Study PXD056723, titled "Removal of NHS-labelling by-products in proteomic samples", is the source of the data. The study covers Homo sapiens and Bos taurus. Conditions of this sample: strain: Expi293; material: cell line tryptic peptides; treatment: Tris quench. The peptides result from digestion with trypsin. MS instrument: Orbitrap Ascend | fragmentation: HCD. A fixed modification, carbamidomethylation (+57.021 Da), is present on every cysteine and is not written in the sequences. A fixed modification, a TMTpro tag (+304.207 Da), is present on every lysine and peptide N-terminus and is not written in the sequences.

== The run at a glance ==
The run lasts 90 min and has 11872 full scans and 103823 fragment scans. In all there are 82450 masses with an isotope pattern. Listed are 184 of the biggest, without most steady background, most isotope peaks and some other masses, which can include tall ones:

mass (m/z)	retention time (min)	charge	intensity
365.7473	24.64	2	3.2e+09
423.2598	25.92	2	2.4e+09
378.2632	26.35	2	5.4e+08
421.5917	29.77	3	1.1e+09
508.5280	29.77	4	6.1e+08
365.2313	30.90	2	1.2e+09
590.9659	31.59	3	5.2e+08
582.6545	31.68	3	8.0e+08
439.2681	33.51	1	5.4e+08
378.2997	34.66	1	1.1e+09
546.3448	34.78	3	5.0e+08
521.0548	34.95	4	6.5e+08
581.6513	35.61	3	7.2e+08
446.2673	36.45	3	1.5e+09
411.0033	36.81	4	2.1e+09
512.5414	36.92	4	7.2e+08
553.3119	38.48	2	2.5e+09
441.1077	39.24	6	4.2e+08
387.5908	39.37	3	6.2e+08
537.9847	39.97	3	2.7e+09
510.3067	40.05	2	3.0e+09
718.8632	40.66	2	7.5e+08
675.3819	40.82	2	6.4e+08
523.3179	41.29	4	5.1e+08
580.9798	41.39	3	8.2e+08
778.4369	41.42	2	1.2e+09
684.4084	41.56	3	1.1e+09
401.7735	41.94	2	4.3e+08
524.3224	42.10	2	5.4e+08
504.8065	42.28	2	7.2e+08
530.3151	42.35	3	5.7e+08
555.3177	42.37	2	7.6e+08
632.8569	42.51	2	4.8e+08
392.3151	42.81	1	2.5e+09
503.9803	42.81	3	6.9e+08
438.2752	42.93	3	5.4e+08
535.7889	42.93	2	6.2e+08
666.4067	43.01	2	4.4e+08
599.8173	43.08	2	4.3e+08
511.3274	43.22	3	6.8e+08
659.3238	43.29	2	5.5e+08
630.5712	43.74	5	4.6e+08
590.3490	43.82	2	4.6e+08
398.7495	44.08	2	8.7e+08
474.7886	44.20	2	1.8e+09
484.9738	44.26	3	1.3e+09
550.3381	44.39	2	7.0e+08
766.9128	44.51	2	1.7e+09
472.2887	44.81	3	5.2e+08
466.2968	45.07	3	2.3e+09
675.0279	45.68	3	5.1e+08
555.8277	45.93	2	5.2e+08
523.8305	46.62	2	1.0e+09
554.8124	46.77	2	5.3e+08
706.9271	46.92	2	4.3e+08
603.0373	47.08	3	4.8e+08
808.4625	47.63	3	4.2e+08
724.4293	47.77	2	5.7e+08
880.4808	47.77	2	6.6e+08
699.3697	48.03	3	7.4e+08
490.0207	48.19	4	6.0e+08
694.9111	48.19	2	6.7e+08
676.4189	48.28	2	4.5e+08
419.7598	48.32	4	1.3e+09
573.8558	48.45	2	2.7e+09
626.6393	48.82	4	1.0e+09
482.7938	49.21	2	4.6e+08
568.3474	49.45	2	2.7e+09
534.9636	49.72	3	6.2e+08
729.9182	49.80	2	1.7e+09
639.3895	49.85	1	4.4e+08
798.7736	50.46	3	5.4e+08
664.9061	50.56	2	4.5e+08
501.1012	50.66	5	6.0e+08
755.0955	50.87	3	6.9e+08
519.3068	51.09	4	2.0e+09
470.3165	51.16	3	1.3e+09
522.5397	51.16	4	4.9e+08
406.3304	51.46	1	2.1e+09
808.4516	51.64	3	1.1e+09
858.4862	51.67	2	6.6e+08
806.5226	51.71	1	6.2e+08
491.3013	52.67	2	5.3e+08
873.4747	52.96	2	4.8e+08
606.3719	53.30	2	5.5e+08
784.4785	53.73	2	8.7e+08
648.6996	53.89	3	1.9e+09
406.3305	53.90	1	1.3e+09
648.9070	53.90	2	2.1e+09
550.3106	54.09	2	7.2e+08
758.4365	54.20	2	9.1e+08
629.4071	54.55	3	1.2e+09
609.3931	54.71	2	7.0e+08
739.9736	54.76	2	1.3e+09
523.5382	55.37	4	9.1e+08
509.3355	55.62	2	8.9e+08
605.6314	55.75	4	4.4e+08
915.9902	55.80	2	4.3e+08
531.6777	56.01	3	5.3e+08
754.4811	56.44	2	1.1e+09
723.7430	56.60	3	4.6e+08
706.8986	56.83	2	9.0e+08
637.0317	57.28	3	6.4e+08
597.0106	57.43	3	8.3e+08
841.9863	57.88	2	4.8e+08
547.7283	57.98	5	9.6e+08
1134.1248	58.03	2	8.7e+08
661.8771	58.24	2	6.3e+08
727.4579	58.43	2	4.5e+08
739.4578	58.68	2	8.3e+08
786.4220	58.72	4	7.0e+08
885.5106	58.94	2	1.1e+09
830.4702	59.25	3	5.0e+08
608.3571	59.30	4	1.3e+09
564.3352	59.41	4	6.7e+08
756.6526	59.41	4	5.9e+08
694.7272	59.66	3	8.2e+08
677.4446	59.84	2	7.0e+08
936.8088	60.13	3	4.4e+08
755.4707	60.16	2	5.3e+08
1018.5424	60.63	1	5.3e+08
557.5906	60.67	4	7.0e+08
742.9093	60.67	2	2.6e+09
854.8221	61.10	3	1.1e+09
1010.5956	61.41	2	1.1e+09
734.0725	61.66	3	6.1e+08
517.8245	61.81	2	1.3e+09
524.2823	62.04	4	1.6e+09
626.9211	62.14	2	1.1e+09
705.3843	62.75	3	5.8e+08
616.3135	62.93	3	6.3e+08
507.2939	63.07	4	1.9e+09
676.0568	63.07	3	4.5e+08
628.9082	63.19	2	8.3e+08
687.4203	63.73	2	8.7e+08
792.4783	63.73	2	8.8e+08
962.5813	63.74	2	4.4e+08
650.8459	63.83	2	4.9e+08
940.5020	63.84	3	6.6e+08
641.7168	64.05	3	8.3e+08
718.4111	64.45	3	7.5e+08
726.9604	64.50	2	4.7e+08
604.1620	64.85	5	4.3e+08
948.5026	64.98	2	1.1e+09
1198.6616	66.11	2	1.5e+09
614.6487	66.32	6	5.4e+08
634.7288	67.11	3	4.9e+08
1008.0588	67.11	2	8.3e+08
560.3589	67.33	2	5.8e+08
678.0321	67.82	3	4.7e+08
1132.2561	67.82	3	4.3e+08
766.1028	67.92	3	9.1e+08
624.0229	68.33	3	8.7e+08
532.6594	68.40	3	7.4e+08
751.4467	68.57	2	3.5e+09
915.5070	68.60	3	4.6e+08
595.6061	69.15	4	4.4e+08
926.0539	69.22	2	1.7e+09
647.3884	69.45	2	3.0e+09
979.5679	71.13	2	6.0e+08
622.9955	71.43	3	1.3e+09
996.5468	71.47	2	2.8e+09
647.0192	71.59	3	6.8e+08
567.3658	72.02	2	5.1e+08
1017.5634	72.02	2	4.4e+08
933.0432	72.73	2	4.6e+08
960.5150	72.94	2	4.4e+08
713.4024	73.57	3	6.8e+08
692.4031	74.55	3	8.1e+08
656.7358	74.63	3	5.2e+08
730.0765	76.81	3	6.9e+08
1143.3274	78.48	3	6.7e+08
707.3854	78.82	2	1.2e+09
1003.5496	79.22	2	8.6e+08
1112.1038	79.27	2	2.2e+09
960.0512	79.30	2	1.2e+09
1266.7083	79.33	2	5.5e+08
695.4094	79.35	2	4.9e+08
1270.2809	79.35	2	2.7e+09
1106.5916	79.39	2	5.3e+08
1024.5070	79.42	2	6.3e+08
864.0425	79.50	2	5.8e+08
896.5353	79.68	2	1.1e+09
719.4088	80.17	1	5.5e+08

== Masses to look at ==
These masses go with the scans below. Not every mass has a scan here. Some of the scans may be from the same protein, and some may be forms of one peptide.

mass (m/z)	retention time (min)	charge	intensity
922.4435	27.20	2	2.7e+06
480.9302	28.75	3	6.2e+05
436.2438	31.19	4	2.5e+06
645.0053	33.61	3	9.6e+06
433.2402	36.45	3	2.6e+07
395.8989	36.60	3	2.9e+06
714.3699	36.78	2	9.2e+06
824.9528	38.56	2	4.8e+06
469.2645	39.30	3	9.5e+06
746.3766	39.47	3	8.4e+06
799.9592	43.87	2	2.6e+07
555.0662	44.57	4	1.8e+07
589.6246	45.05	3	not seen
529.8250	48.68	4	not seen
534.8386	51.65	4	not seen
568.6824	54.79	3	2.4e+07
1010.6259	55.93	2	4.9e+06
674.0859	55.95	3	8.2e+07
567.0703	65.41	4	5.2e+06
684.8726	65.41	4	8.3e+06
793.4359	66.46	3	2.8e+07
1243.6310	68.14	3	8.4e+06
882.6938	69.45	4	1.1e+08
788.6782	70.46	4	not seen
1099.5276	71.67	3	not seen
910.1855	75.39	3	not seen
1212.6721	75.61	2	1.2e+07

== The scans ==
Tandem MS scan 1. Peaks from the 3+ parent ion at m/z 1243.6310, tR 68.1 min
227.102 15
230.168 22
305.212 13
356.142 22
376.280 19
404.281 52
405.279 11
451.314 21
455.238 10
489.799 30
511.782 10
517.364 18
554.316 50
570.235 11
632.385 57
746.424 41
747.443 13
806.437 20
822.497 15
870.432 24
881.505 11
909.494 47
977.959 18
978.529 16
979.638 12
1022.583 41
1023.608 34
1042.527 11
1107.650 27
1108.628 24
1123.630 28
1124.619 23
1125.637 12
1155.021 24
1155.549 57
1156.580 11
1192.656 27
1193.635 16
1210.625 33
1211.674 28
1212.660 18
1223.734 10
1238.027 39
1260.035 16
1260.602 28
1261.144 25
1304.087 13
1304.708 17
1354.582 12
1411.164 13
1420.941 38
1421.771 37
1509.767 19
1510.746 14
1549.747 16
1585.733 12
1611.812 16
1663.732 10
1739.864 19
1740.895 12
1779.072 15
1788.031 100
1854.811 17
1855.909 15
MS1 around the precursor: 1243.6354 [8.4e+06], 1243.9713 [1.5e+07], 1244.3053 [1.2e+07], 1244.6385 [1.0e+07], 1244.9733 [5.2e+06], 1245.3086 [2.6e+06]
Top hit: VLDNYLTSPLPEEVDETSAEDEGVSQRK
How sure: 90%
Assignments: 451.314 = y1 +K, 822.497 = y4 +SQR, 489.799 = y6²⁺ +GV, 1107.650 = y7 +E, 554.316 = y7²⁺, 1509.767 = y11, 1739.864 = y13 +ET, 870.432 = y13²⁺, 404.281 = b1 +V, 517.364 = b2 +L, 632.385 = b3 +D, 746.424 = b4 +N, 909.494 = b5 +Y, 1022.583 = b6 +L, 1123.630 = b7 +T, 1192.656 = b8-H2O, 1193.635 = b8-NH3, 376.280 = a1, 356.142 = int. PEE, 570.235 = int. PEEVD, 305.212 = cleaved tag

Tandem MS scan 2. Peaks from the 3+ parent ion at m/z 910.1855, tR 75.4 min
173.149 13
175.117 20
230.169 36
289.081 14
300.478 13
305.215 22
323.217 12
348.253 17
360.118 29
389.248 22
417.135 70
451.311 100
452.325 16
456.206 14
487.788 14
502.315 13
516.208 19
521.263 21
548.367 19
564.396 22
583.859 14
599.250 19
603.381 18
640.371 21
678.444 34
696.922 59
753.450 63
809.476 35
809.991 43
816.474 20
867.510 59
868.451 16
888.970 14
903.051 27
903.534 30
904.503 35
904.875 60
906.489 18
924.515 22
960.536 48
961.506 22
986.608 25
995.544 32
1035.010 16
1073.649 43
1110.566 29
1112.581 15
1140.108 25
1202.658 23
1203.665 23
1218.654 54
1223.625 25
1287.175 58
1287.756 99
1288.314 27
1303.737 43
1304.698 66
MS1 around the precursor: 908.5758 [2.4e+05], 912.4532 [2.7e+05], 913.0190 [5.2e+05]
Top hit: DLKAENLLLDADMNIK
How sure: 99%
Assignments: 451.311 = y1 +K, 564.396 = y2 +I, 678.444 = y3 +N, 809.476 = y4 +M, 924.515 = y5 +D, 995.544 = y6 +A, 1110.566 = y7 +D, 1223.625 = y8 +L, 640.371 = b6²⁺, 696.922 = b7²⁺ +L, 753.450 = b8²⁺ +L, 809.991 = b9²⁺ +L, 867.510 = b10²⁺ +D, 903.051 = b11²⁺ +A, 960.536 = b12²⁺ +D, 906.489 = y5-H2O, 904.503 = p-NH3³⁺

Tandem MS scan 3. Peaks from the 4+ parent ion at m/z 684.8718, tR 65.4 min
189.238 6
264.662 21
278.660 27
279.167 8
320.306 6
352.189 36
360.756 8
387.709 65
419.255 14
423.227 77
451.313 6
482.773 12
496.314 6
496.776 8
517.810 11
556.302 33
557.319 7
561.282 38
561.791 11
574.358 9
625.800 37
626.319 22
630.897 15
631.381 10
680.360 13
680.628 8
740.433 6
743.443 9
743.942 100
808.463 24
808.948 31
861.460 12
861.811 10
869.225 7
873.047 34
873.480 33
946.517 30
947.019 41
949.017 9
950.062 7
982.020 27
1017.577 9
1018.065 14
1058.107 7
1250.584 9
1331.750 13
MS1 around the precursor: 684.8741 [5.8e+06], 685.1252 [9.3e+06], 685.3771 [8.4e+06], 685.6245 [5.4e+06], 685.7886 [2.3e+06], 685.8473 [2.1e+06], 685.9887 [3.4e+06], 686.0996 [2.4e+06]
Top hit: GGHFAAFEEPELLAQDIRK
How sure: 99%
Assignments: 451.313 = y1 +K, 360.756 = y3²⁺ +IR, 517.810 = y6²⁺ +AQD, 574.358 = y7²⁺ +L, 630.897 = y8²⁺ +L, 743.942 = y10²⁺ +PE, 808.463 = y11²⁺ +E, 946.517 = y13²⁺ +FE, 982.020 = y14²⁺ +A, 1017.577 = y15²⁺ +A, 419.255 = b2 +GG, 556.302 = b3 +H, 278.660 = b3²⁺, 352.189 = b4²⁺ +F, 387.709 = b5²⁺ +A, 423.227 = b6²⁺ +A, 496.776 = b7²⁺ +F, 561.282 = b8²⁺ +E, 1250.584 = b9 +E, 625.800 = b9²⁺, 680.360 = p-H2O⁴⁺, 680.628 = p-NH3⁴⁺, 947.019 = y13²⁺ M+1

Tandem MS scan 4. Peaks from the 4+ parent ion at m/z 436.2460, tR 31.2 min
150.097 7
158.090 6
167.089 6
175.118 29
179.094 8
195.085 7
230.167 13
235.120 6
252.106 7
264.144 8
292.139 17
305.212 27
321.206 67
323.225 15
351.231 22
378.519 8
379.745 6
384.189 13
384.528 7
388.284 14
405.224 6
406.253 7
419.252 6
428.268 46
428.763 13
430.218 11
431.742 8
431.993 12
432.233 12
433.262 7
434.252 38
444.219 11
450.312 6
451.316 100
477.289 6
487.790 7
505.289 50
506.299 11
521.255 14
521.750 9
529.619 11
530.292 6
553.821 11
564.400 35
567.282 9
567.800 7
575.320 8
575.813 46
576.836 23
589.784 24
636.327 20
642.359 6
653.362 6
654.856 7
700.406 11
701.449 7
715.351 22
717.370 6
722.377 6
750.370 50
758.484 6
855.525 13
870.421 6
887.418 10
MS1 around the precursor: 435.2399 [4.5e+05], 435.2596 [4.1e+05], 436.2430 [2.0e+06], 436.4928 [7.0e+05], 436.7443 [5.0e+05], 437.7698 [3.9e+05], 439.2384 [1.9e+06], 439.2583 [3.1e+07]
Top hit: EAMNHPGHLK
How sure: 99%
Assignments: 451.316 = y1 +K, 564.400 = y2 +L, 701.449 = y3 +H, 351.231 = y3²⁺, 758.484 = y4 +G, 379.745 = y4²⁺, 855.525 = y5 +P, 428.268 = y5²⁺, 553.821 = y7²⁺ +NH, 654.856 = y9²⁺ +AM, 434.252 = b1 +E, 505.289 = b2 +A, 636.327 = b3 +M, 750.370 = b4 +N, 887.418 = b5 +H, 444.219 = b5²⁺, 521.255 = b7²⁺ +PG, 589.784 = b8²⁺ +H, 406.253 = a1, 477.289 = a2, 722.377 = a4, 431.742 = p-H2O⁴⁺, 195.085 = int. GH, 252.106 = int. NH, 292.139 = int. HPG, 405.224 = int. PGHL, 305.212 = cleaved tag, 431.993 = p-H2O⁴⁺ M+1

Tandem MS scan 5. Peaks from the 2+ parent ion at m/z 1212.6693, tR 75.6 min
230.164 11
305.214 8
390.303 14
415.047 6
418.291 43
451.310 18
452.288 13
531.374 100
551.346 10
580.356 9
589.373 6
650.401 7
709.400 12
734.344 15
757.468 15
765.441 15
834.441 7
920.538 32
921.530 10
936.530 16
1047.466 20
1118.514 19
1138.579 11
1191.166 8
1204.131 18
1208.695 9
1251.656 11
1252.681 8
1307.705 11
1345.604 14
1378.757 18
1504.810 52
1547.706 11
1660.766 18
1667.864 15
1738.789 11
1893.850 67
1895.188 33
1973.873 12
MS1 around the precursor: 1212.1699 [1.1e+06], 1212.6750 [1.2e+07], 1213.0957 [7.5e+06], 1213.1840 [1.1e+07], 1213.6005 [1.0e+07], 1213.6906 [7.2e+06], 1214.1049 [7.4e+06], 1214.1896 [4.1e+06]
Top hit: LLPEYPGVLSDVQEEK
How sure: 99%
Assignments: 451.310 = y1 +K, 580.356 = y2 +E, 709.400 = y3 +E, 936.530 = y5 +VQ, 1138.579 = y7 +SD, 1251.656 = y8 +L, 1504.810 = y11 +PGV, 1667.864 = y12 +Y, 834.441 = y12²⁺, 418.291 = b1 +L, 531.374 = b2 +L, 757.468 = b4 +PE, 920.538 = b5 +Y, 390.303 = a1, 1204.131 = p-NH3²⁺, 305.214 = cleaved tag
Apparently also in the isolation window: FVVDLSDQVAPTDIEEGMR, 2+, precursor 1213.11. Ions: 551.346 = b2, 734.344 = y6, 765.441 = b4, 1047.466 = y9, 1307.705 = b9, 1660.766 = y15

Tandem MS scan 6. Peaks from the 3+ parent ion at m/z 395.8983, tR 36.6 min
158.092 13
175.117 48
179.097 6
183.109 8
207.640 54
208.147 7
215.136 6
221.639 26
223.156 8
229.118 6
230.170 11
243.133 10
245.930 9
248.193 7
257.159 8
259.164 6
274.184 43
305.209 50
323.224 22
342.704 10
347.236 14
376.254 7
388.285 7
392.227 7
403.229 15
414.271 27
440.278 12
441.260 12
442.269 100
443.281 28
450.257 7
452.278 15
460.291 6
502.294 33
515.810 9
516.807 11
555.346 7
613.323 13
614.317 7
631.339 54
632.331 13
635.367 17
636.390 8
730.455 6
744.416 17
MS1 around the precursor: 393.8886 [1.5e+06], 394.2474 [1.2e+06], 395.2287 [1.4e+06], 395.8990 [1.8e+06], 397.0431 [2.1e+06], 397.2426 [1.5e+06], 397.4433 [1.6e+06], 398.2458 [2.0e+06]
Top hit: HIEVEVR
How sure: 99%
Assignments: 175.117 = y1 +R, 274.184 = y2 +V, 403.229 = y3 +E, 502.294 = y4 +V, 631.339 = y5 +E, 744.416 = y6 +I, 442.269 = b1 +H, 221.639 = b1²⁺, 555.346 = b2 +I, 342.704 = b3²⁺ +E, 392.227 = b4²⁺ +V, 158.092 = y1-NH3, 257.159 = y2-NH3, 243.133 = y4-NH3²⁺, 613.323 = y5-H2O, 614.317 = y5-NH3, 414.271 = a1, 229.118 = int. EV, 305.209 = cleaved tag

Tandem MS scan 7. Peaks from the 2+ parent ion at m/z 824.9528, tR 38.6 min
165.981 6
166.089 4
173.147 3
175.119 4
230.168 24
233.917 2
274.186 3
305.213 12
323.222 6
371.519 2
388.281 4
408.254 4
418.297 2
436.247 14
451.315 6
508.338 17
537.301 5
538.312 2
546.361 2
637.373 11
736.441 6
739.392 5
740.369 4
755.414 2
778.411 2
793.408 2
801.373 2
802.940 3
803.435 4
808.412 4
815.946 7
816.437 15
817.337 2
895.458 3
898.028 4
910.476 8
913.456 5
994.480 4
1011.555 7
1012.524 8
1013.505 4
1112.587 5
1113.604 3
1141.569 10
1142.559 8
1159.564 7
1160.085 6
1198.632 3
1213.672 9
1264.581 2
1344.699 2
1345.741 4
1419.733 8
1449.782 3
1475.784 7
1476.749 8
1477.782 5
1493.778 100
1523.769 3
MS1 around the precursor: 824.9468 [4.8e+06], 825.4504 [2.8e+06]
Top hit: MTTTSSVEGK
How sure: 99%
Assignments: 451.315 = y1 +K, 508.338 = y2 +G, 637.373 = y3 +E, 736.441 = y4 +V, 1011.555 = y7 +TSS, 1112.587 = y8 +T, 1213.672 = y9 +T, 436.247 = b1 +M, 537.301 = b2 +T, 739.392 = b4 +TT, 913.456 = b6 +SS, 1012.524 = b7 +V, 1141.569 = b8 +E, 808.412 = b5-H2O, 895.458 = b6-H2O, 408.254 = a1, 815.946 = p-H2O²⁺, 816.437 = p-NH3²⁺, 305.213 = cleaved tag

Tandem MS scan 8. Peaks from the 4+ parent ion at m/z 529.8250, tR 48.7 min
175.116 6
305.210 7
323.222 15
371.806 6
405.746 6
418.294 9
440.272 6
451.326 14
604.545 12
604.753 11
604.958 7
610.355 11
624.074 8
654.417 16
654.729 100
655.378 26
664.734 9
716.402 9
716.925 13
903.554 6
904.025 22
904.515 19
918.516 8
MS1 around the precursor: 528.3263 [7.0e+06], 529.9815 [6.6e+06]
Top hit: no reliable match

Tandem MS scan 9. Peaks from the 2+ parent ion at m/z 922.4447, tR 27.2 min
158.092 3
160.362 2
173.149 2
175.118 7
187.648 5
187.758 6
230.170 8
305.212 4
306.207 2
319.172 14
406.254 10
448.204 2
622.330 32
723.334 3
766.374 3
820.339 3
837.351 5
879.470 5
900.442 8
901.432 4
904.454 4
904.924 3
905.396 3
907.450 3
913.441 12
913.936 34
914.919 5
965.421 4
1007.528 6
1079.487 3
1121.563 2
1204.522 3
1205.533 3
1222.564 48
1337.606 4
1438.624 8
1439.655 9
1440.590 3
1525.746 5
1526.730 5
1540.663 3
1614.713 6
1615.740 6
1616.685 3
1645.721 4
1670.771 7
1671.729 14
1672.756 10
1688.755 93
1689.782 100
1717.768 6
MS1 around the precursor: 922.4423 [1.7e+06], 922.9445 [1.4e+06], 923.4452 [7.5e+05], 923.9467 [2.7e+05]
Top hit: TTDGSLQNTSSEGSR
How sure: 99%
Assignments: 175.118 = y1 +R, 319.172 = y3 +GS, 723.334 = y7, 965.421 = y9 +QN, 1222.564 = y12 +GSL, 1337.606 = y13 +D, 1438.624 = y14 +T, 406.254 = b1 +T, 622.330 = b3 +TD, 879.470 = b6 +GSL, 1007.528 = b7 +Q, 1121.563 = b8 +N, 1525.746 = b12, 158.092 = y1-NH3, 820.339 = y8-NH3, 1205.533 = y12-NH3, 913.441 = p-H2O²⁺, 913.936 = p-NH3²⁺, 305.212 = cleaved tag

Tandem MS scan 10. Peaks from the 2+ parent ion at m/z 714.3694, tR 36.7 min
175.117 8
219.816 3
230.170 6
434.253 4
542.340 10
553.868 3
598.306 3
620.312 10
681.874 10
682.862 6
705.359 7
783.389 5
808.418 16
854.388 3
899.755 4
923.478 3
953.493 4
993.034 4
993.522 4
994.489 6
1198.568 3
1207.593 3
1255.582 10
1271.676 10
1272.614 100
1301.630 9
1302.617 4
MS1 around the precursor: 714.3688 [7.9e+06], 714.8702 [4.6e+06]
Top hit: EADYVAQATR
How sure: 99%
Assignments: 175.117 = y1 +R, 808.418 = y7, 994.489 = y9 +AD, 434.253 = b1 +E, 620.312 = b3 +AD, 783.389 = b4 +Y, 953.493 = b6 +VA, 705.359 = p-H2O²⁺

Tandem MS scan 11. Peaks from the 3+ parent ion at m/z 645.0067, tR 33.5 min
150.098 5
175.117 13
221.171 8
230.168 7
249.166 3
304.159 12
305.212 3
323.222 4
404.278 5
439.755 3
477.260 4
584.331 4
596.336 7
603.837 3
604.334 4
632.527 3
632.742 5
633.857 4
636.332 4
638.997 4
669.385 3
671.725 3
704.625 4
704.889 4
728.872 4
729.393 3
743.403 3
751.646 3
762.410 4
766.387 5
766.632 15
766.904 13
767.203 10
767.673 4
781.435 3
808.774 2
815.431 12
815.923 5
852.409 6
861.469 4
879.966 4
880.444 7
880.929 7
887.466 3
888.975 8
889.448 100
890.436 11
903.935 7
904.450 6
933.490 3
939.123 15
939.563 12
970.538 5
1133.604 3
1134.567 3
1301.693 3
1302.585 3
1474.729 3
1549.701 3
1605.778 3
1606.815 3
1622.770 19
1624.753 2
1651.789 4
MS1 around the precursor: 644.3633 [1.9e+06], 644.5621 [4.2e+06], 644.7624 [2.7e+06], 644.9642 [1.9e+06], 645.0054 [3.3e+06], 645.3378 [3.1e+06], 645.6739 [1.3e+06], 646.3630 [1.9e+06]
Top hit: GDKEEVAYEER
How sure: 99%
Assignments: 175.117 = y1 +R, 304.159 = y2 +E, 766.387 = y6, 728.872 = y9²⁺ +KEE, 477.260 = b2 +GD, 584.331 = b5²⁺ +KEE, 633.857 = b6²⁺ +V, 669.385 = b7²⁺ +A, 815.431 = b9²⁺ +YE, 879.966 = b10²⁺ +E, 638.997 = p-H2O³⁺, 305.212 = cleaved tag

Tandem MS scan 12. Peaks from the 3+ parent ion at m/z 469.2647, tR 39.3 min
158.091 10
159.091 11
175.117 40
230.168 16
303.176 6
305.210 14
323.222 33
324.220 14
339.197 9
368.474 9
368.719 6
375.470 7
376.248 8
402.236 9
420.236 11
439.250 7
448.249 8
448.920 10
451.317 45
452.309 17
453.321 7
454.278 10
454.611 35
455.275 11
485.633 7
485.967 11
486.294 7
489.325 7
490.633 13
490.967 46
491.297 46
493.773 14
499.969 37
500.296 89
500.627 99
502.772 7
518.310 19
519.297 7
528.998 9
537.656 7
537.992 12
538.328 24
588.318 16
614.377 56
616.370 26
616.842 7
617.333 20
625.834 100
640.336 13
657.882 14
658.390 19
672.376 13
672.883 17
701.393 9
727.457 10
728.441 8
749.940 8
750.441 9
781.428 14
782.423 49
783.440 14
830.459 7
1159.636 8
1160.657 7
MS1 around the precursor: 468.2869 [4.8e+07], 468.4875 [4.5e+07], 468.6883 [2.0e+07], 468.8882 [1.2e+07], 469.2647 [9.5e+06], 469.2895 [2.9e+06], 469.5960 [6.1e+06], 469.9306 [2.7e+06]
Top hit: DRELWVQR
How sure: 85%
Assignments: 175.117 = y1 +R, 303.176 = y2 +Q, 402.236 = y3 +V, 588.318 = y4 +W, 701.393 = y5 +L, 493.773 = y7²⁺ +RE, 420.236 = b1 +D, 502.772 = b5²⁺, 158.091 = y1-NH3, 159.091 = imm W, 305.210 = cleaved tag

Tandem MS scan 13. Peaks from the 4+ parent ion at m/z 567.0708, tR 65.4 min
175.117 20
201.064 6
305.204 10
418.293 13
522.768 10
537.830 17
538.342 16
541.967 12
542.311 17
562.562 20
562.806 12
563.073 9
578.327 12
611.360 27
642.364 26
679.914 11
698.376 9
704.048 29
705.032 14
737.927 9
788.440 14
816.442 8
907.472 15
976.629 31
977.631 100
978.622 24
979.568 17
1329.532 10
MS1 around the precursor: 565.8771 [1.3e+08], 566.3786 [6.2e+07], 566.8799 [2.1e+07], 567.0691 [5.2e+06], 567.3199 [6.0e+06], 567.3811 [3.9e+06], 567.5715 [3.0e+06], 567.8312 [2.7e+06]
Top hit: ICLTDHFKPLWAR
How sure: 99%
Assignments: 175.117 = y1 +R, 642.364 = y5, 537.830 = y6²⁺ +K, 611.360 = y7²⁺ +F, 418.293 = b1 +I, 578.327 = b2 +C, 907.472 = b5 +LTD, 522.768 = b6²⁺ +H, 541.967 = b8³⁺ +FK, 562.562 = p-H2O⁴⁺, 562.806 = p-NH3⁴⁺

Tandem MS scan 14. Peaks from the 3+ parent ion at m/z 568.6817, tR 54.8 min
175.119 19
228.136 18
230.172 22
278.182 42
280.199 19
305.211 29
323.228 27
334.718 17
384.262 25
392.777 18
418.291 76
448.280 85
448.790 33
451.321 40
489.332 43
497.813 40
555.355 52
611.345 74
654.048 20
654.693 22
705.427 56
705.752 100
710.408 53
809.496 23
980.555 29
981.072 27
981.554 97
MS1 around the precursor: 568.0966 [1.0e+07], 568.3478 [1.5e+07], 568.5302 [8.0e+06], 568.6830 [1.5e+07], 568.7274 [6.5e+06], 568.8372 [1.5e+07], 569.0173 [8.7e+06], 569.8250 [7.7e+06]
Top hit: LHIVQVVCK
How sure: 99%
Assignments: 451.321 = y1 +K, 611.345 = y2 +C, 710.408 = y3 +V, 809.496 = y4 +V, 418.291 = b1 +L, 555.355 = b2 +H, 278.182 = b2²⁺, 334.718 = b3²⁺ +I, 384.262 = b4²⁺ +V, 448.280 = b5²⁺ +Q, 497.813 = b6²⁺ +V, 305.211 = cleaved tag

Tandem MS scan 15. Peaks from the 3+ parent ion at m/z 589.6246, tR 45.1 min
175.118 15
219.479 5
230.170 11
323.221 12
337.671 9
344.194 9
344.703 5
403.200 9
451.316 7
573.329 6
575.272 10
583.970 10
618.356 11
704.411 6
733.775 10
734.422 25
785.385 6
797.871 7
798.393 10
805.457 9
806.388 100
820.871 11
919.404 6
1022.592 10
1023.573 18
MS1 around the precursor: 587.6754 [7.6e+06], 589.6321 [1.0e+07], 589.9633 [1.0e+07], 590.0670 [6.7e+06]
Top hit: unassigned

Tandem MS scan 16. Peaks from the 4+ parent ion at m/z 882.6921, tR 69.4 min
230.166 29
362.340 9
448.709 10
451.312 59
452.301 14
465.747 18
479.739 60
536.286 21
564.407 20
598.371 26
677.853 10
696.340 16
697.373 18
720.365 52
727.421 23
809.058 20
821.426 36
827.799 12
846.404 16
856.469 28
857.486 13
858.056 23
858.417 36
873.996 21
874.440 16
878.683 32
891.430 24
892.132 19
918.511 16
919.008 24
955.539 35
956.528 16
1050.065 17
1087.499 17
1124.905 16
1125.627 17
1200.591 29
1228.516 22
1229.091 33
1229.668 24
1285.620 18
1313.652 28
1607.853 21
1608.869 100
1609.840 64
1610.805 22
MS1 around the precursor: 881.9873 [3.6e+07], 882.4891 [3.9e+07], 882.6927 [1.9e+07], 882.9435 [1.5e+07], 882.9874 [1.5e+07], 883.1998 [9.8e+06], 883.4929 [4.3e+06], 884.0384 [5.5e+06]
Top hit: not identified

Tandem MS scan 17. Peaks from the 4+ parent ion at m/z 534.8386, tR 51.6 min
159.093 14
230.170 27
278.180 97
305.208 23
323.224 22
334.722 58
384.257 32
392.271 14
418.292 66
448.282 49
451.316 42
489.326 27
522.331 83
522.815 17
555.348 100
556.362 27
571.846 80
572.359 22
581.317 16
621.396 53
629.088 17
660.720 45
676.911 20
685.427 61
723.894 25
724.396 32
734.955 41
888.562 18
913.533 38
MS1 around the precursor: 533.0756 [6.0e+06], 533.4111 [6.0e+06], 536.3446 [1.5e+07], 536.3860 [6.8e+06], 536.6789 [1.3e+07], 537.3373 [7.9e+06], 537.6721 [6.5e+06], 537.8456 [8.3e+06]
Compared with scan 14, this peptide measures about 432.30 Da heavier. The peaks in common include that scan's b1, b2, b2²⁺, b3²⁺, b4²⁺, b5²⁺ and y1.
Top hit: LHIVQVVCKK
How sure: 99%
Assignments: 451.316 = y1 +K, 522.331 = y3²⁺ +CK, 621.396 = y5²⁺ +VV, 685.427 = y6²⁺ +Q, 734.955 = y7²⁺ +V, 418.292 = b1 +L, 555.348 = b2 +H, 278.180 = b2²⁺, 334.722 = b3²⁺ +I, 384.257 = b4²⁺ +V, 448.282 = b5²⁺ +Q, 676.911 = y6-NH3²⁺

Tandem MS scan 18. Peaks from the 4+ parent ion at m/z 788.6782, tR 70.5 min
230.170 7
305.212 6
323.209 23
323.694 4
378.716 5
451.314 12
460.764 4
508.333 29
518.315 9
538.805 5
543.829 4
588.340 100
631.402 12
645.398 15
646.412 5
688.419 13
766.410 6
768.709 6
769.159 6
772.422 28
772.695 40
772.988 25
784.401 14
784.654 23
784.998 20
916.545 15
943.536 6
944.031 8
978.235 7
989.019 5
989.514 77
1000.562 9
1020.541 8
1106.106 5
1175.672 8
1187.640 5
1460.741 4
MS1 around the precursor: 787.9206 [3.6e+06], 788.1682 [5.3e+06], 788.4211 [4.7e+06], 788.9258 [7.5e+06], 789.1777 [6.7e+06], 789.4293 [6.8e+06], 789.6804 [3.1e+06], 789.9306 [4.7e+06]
Top hit: no reliable match

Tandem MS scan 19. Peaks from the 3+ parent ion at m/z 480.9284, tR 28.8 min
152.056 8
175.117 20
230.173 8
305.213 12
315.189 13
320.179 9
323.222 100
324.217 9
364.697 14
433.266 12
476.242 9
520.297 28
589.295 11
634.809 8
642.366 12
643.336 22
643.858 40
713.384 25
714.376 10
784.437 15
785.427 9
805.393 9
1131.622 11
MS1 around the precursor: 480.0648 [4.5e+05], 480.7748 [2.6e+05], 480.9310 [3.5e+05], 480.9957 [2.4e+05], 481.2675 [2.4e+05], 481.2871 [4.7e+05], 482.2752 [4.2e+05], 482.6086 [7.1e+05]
Top hit: GASHAAEQLPR
How sure: 99%
Assignments: 175.117 = y1 +R, 642.366 = y5, 713.384 = y6 +A, 784.437 = y7 +A, 433.266 = b2 +GA, 520.297 = b3 +S, 364.697 = b5²⁺ +HA, 320.179 = b4-H2O²⁺, 305.213 = cleaved tag

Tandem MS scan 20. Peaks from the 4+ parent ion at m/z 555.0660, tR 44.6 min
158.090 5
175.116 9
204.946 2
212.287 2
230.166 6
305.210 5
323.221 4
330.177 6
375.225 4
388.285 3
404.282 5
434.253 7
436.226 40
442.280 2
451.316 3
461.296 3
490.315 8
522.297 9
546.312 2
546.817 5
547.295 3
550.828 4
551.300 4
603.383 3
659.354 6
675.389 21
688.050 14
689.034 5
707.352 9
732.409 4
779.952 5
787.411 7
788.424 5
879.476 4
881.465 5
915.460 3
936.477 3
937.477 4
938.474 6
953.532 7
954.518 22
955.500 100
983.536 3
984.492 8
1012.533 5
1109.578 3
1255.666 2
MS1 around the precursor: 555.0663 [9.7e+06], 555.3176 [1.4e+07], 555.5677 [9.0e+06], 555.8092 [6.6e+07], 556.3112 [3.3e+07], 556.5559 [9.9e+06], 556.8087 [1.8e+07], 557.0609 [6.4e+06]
Top hit: ELKEPPQGAHFLSR
How sure: 90%
Assignments: 175.116 = y1 +R, 375.225 = y3 +LS, 522.297 = y4 +F, 659.354 = y5 +H, 330.177 = y5²⁺, 787.411 = y7 +GA, 915.460 = y8 +Q, 1012.533 = y9 +P, 1109.578 = y10 +P, 434.253 = b1 +E, 490.315 = b3²⁺ +LK, 779.952 = b9²⁺, 158.090 = y1-NH3, 305.210 = cleaved tag

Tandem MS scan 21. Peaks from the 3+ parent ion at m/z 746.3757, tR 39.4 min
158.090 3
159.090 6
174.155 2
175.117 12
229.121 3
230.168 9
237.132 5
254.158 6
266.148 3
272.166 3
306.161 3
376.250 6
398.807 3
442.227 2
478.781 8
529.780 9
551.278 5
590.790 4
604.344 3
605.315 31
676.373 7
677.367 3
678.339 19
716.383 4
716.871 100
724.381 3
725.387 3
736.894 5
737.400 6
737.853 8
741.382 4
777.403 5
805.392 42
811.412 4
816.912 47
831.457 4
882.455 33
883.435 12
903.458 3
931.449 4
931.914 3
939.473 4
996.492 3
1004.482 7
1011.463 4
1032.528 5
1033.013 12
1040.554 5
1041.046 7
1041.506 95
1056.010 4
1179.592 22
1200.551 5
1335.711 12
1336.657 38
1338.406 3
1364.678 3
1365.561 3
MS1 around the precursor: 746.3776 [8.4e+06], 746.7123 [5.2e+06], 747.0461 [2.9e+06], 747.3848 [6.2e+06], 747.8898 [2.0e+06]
Top hit: AGGDAEPRPAEPPAWAGGAR
How sure: 90%
Assignments: 175.117 = y1 +R, 882.455 = y9, 1179.592 = y12 +PAE, 716.871 = y14²⁺ +PR, 816.912 = y16²⁺ +AE, 931.449 = y19²⁺ +GGD, 376.250 = b1 +A, 605.315 = b4 +GGD, 805.392 = b6 +AE, 529.780 = b8²⁺ +PR, 678.339 = b11²⁺ +PAE, 939.473 = b16²⁺, 996.492 = b18²⁺ +GG, 158.090 = y1-NH3, 1040.554 = b8-H2O, 777.403 = a6, 254.158 = int. PR, 266.148 = int. PPA, 159.090 = imm W

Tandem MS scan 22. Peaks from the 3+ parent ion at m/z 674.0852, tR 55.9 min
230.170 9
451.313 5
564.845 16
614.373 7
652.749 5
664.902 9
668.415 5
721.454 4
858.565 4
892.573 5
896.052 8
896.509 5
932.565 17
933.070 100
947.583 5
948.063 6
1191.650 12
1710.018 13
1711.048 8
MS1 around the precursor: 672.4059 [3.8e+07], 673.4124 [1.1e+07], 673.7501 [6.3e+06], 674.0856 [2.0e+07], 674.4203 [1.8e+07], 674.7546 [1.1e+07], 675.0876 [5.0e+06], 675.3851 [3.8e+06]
Top hit: YLKDVTLQK
How sure: 99%
Assignments: 451.313 = y1 +K, 892.573 = y5, 564.845 = b4²⁺, 614.373 = b5²⁺ +V, 664.902 = b6²⁺ +T, 721.454 = b7²⁺ +L, 668.415 = p-NH3³⁺

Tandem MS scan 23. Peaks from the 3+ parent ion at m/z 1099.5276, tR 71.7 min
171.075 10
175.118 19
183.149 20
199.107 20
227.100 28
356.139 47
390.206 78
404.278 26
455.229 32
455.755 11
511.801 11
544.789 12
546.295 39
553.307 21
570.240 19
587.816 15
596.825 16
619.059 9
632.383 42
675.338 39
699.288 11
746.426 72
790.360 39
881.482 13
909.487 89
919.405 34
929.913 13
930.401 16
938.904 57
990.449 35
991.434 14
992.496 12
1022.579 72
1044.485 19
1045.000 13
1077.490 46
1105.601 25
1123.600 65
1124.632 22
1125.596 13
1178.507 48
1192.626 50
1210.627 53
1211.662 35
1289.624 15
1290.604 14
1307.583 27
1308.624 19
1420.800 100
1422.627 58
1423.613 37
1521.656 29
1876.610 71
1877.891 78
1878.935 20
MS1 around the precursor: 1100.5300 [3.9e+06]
Compared with scan 1, this peptide measures about 432.31 Da lighter. The peaks in common include that scan's b1, b3, b4, b5 and b6. Moved by the same mass: scan 1's y7 to 675.338 (y6 here).
Top hit: VLDNYLTSPLPEEVDETSAEDEGVSQR
How sure: 99%
Assignments: 175.118 = y1 +R, 390.206 = y3 +SQ, 546.295 = y5 +GV, 675.338 = y6 +E, 790.360 = y7 +D, 919.405 = y8 +E, 990.449 = y9 +A, 1077.490 = y10 +S, 1178.507 = y11 +T, 1307.583 = y12 +E, 1521.656 = y14 +VD, 938.904 = y17²⁺ +PEE, 404.278 = b1 +V, 632.383 = b3 +LD, 746.426 = b4 +N, 909.487 = b5 +Y, 1022.579 = b6 +L, 1420.800 = b10, 929.913 = y17-H2O²⁺, 930.401 = y17-NH3²⁺, 1105.601 = b7-H2O, 1192.626 = b8-H2O, 199.107 = int. PE-CO, 227.100 = int. PE, 570.240 = int. PEEVD

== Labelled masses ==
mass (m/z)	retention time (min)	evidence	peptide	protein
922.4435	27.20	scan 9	TTDGSLQNTSSEGSR	FMR1
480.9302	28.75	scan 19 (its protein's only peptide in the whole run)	GASHAAEQLPR	MTHFSD (rests on one peptide)
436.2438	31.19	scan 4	EAMNHPGHLK	DHFR
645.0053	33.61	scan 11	GDKEEVAYEER	HEBP1
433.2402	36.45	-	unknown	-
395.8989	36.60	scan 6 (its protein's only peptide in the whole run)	HIEVEVR	NOL11 (rests on one peptide)
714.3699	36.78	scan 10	EADYVAQATR	HEBP1
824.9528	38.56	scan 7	MTTTSSVEGK	DHFR (or a close relative)
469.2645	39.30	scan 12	DRELWVQR	UFC1
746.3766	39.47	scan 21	AGGDAEPRPAEPPAWAGGAR	PGAM5
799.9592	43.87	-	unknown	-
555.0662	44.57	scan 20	ELKEPPQGAHFLSR	DHFR
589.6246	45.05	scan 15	unknown	-
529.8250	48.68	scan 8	unknown	-
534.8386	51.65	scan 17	LHIVQVVCKK	CLIC1
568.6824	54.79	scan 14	LHIVQVVCK	CLIC1
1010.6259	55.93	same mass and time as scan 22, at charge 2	YLKDVTLQK	RPL17
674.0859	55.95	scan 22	YLKDVTLQK	RPL17
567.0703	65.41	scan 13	ICLTDHFKPLWAR	UFC1
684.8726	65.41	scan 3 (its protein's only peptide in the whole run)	GGHFAAFEEPELLAQDIRK	EPHX1 (rests on one peptide)
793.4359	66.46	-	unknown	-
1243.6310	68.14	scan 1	VLDNYLTSPLPEEVDETSAEDEGVSQRK	CLIC1
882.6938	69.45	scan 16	unknown	-
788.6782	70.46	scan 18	unknown	-
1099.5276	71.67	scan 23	VLDNYLTSPLPEEVDETSAEDEGVSQR	CLIC1
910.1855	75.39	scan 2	DLKAENLLLDADMNIK	MARK2 (or a close relative)
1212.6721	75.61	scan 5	LLPEYPGVLSDVQEEK	DHFR

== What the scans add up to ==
- Scans 1, 14, 17 and 23: 4 peptides of Chloride intracellular channel protein 1 (CLIC1, O00299). These scans cover residues 139-166 and 184-193 of its 241 residues.
- Scans 4, 5, 7 and 20: 4 peptides of Dihydrofolate reductase (DHFR, P00374). These scans cover residues 38-47, 79-92, 124-133 and 159-174 of its 187 residues. 1 of the peptides could also come from a close relative.
- Scans 10 and 11: 2 peptides of Heme-binding protein 1 (HEBP1, Q9NRV9). These scans cover residues 24-34 and 141-150 of its 189 residues.
- Scans 12 and 13: 2 peptides of Ubiquitin-fold modifier-conjugating enzyme 1 (UFC1, Q9Y3C8). These scans cover residues 24-31 and 115-127 of its 167 residues.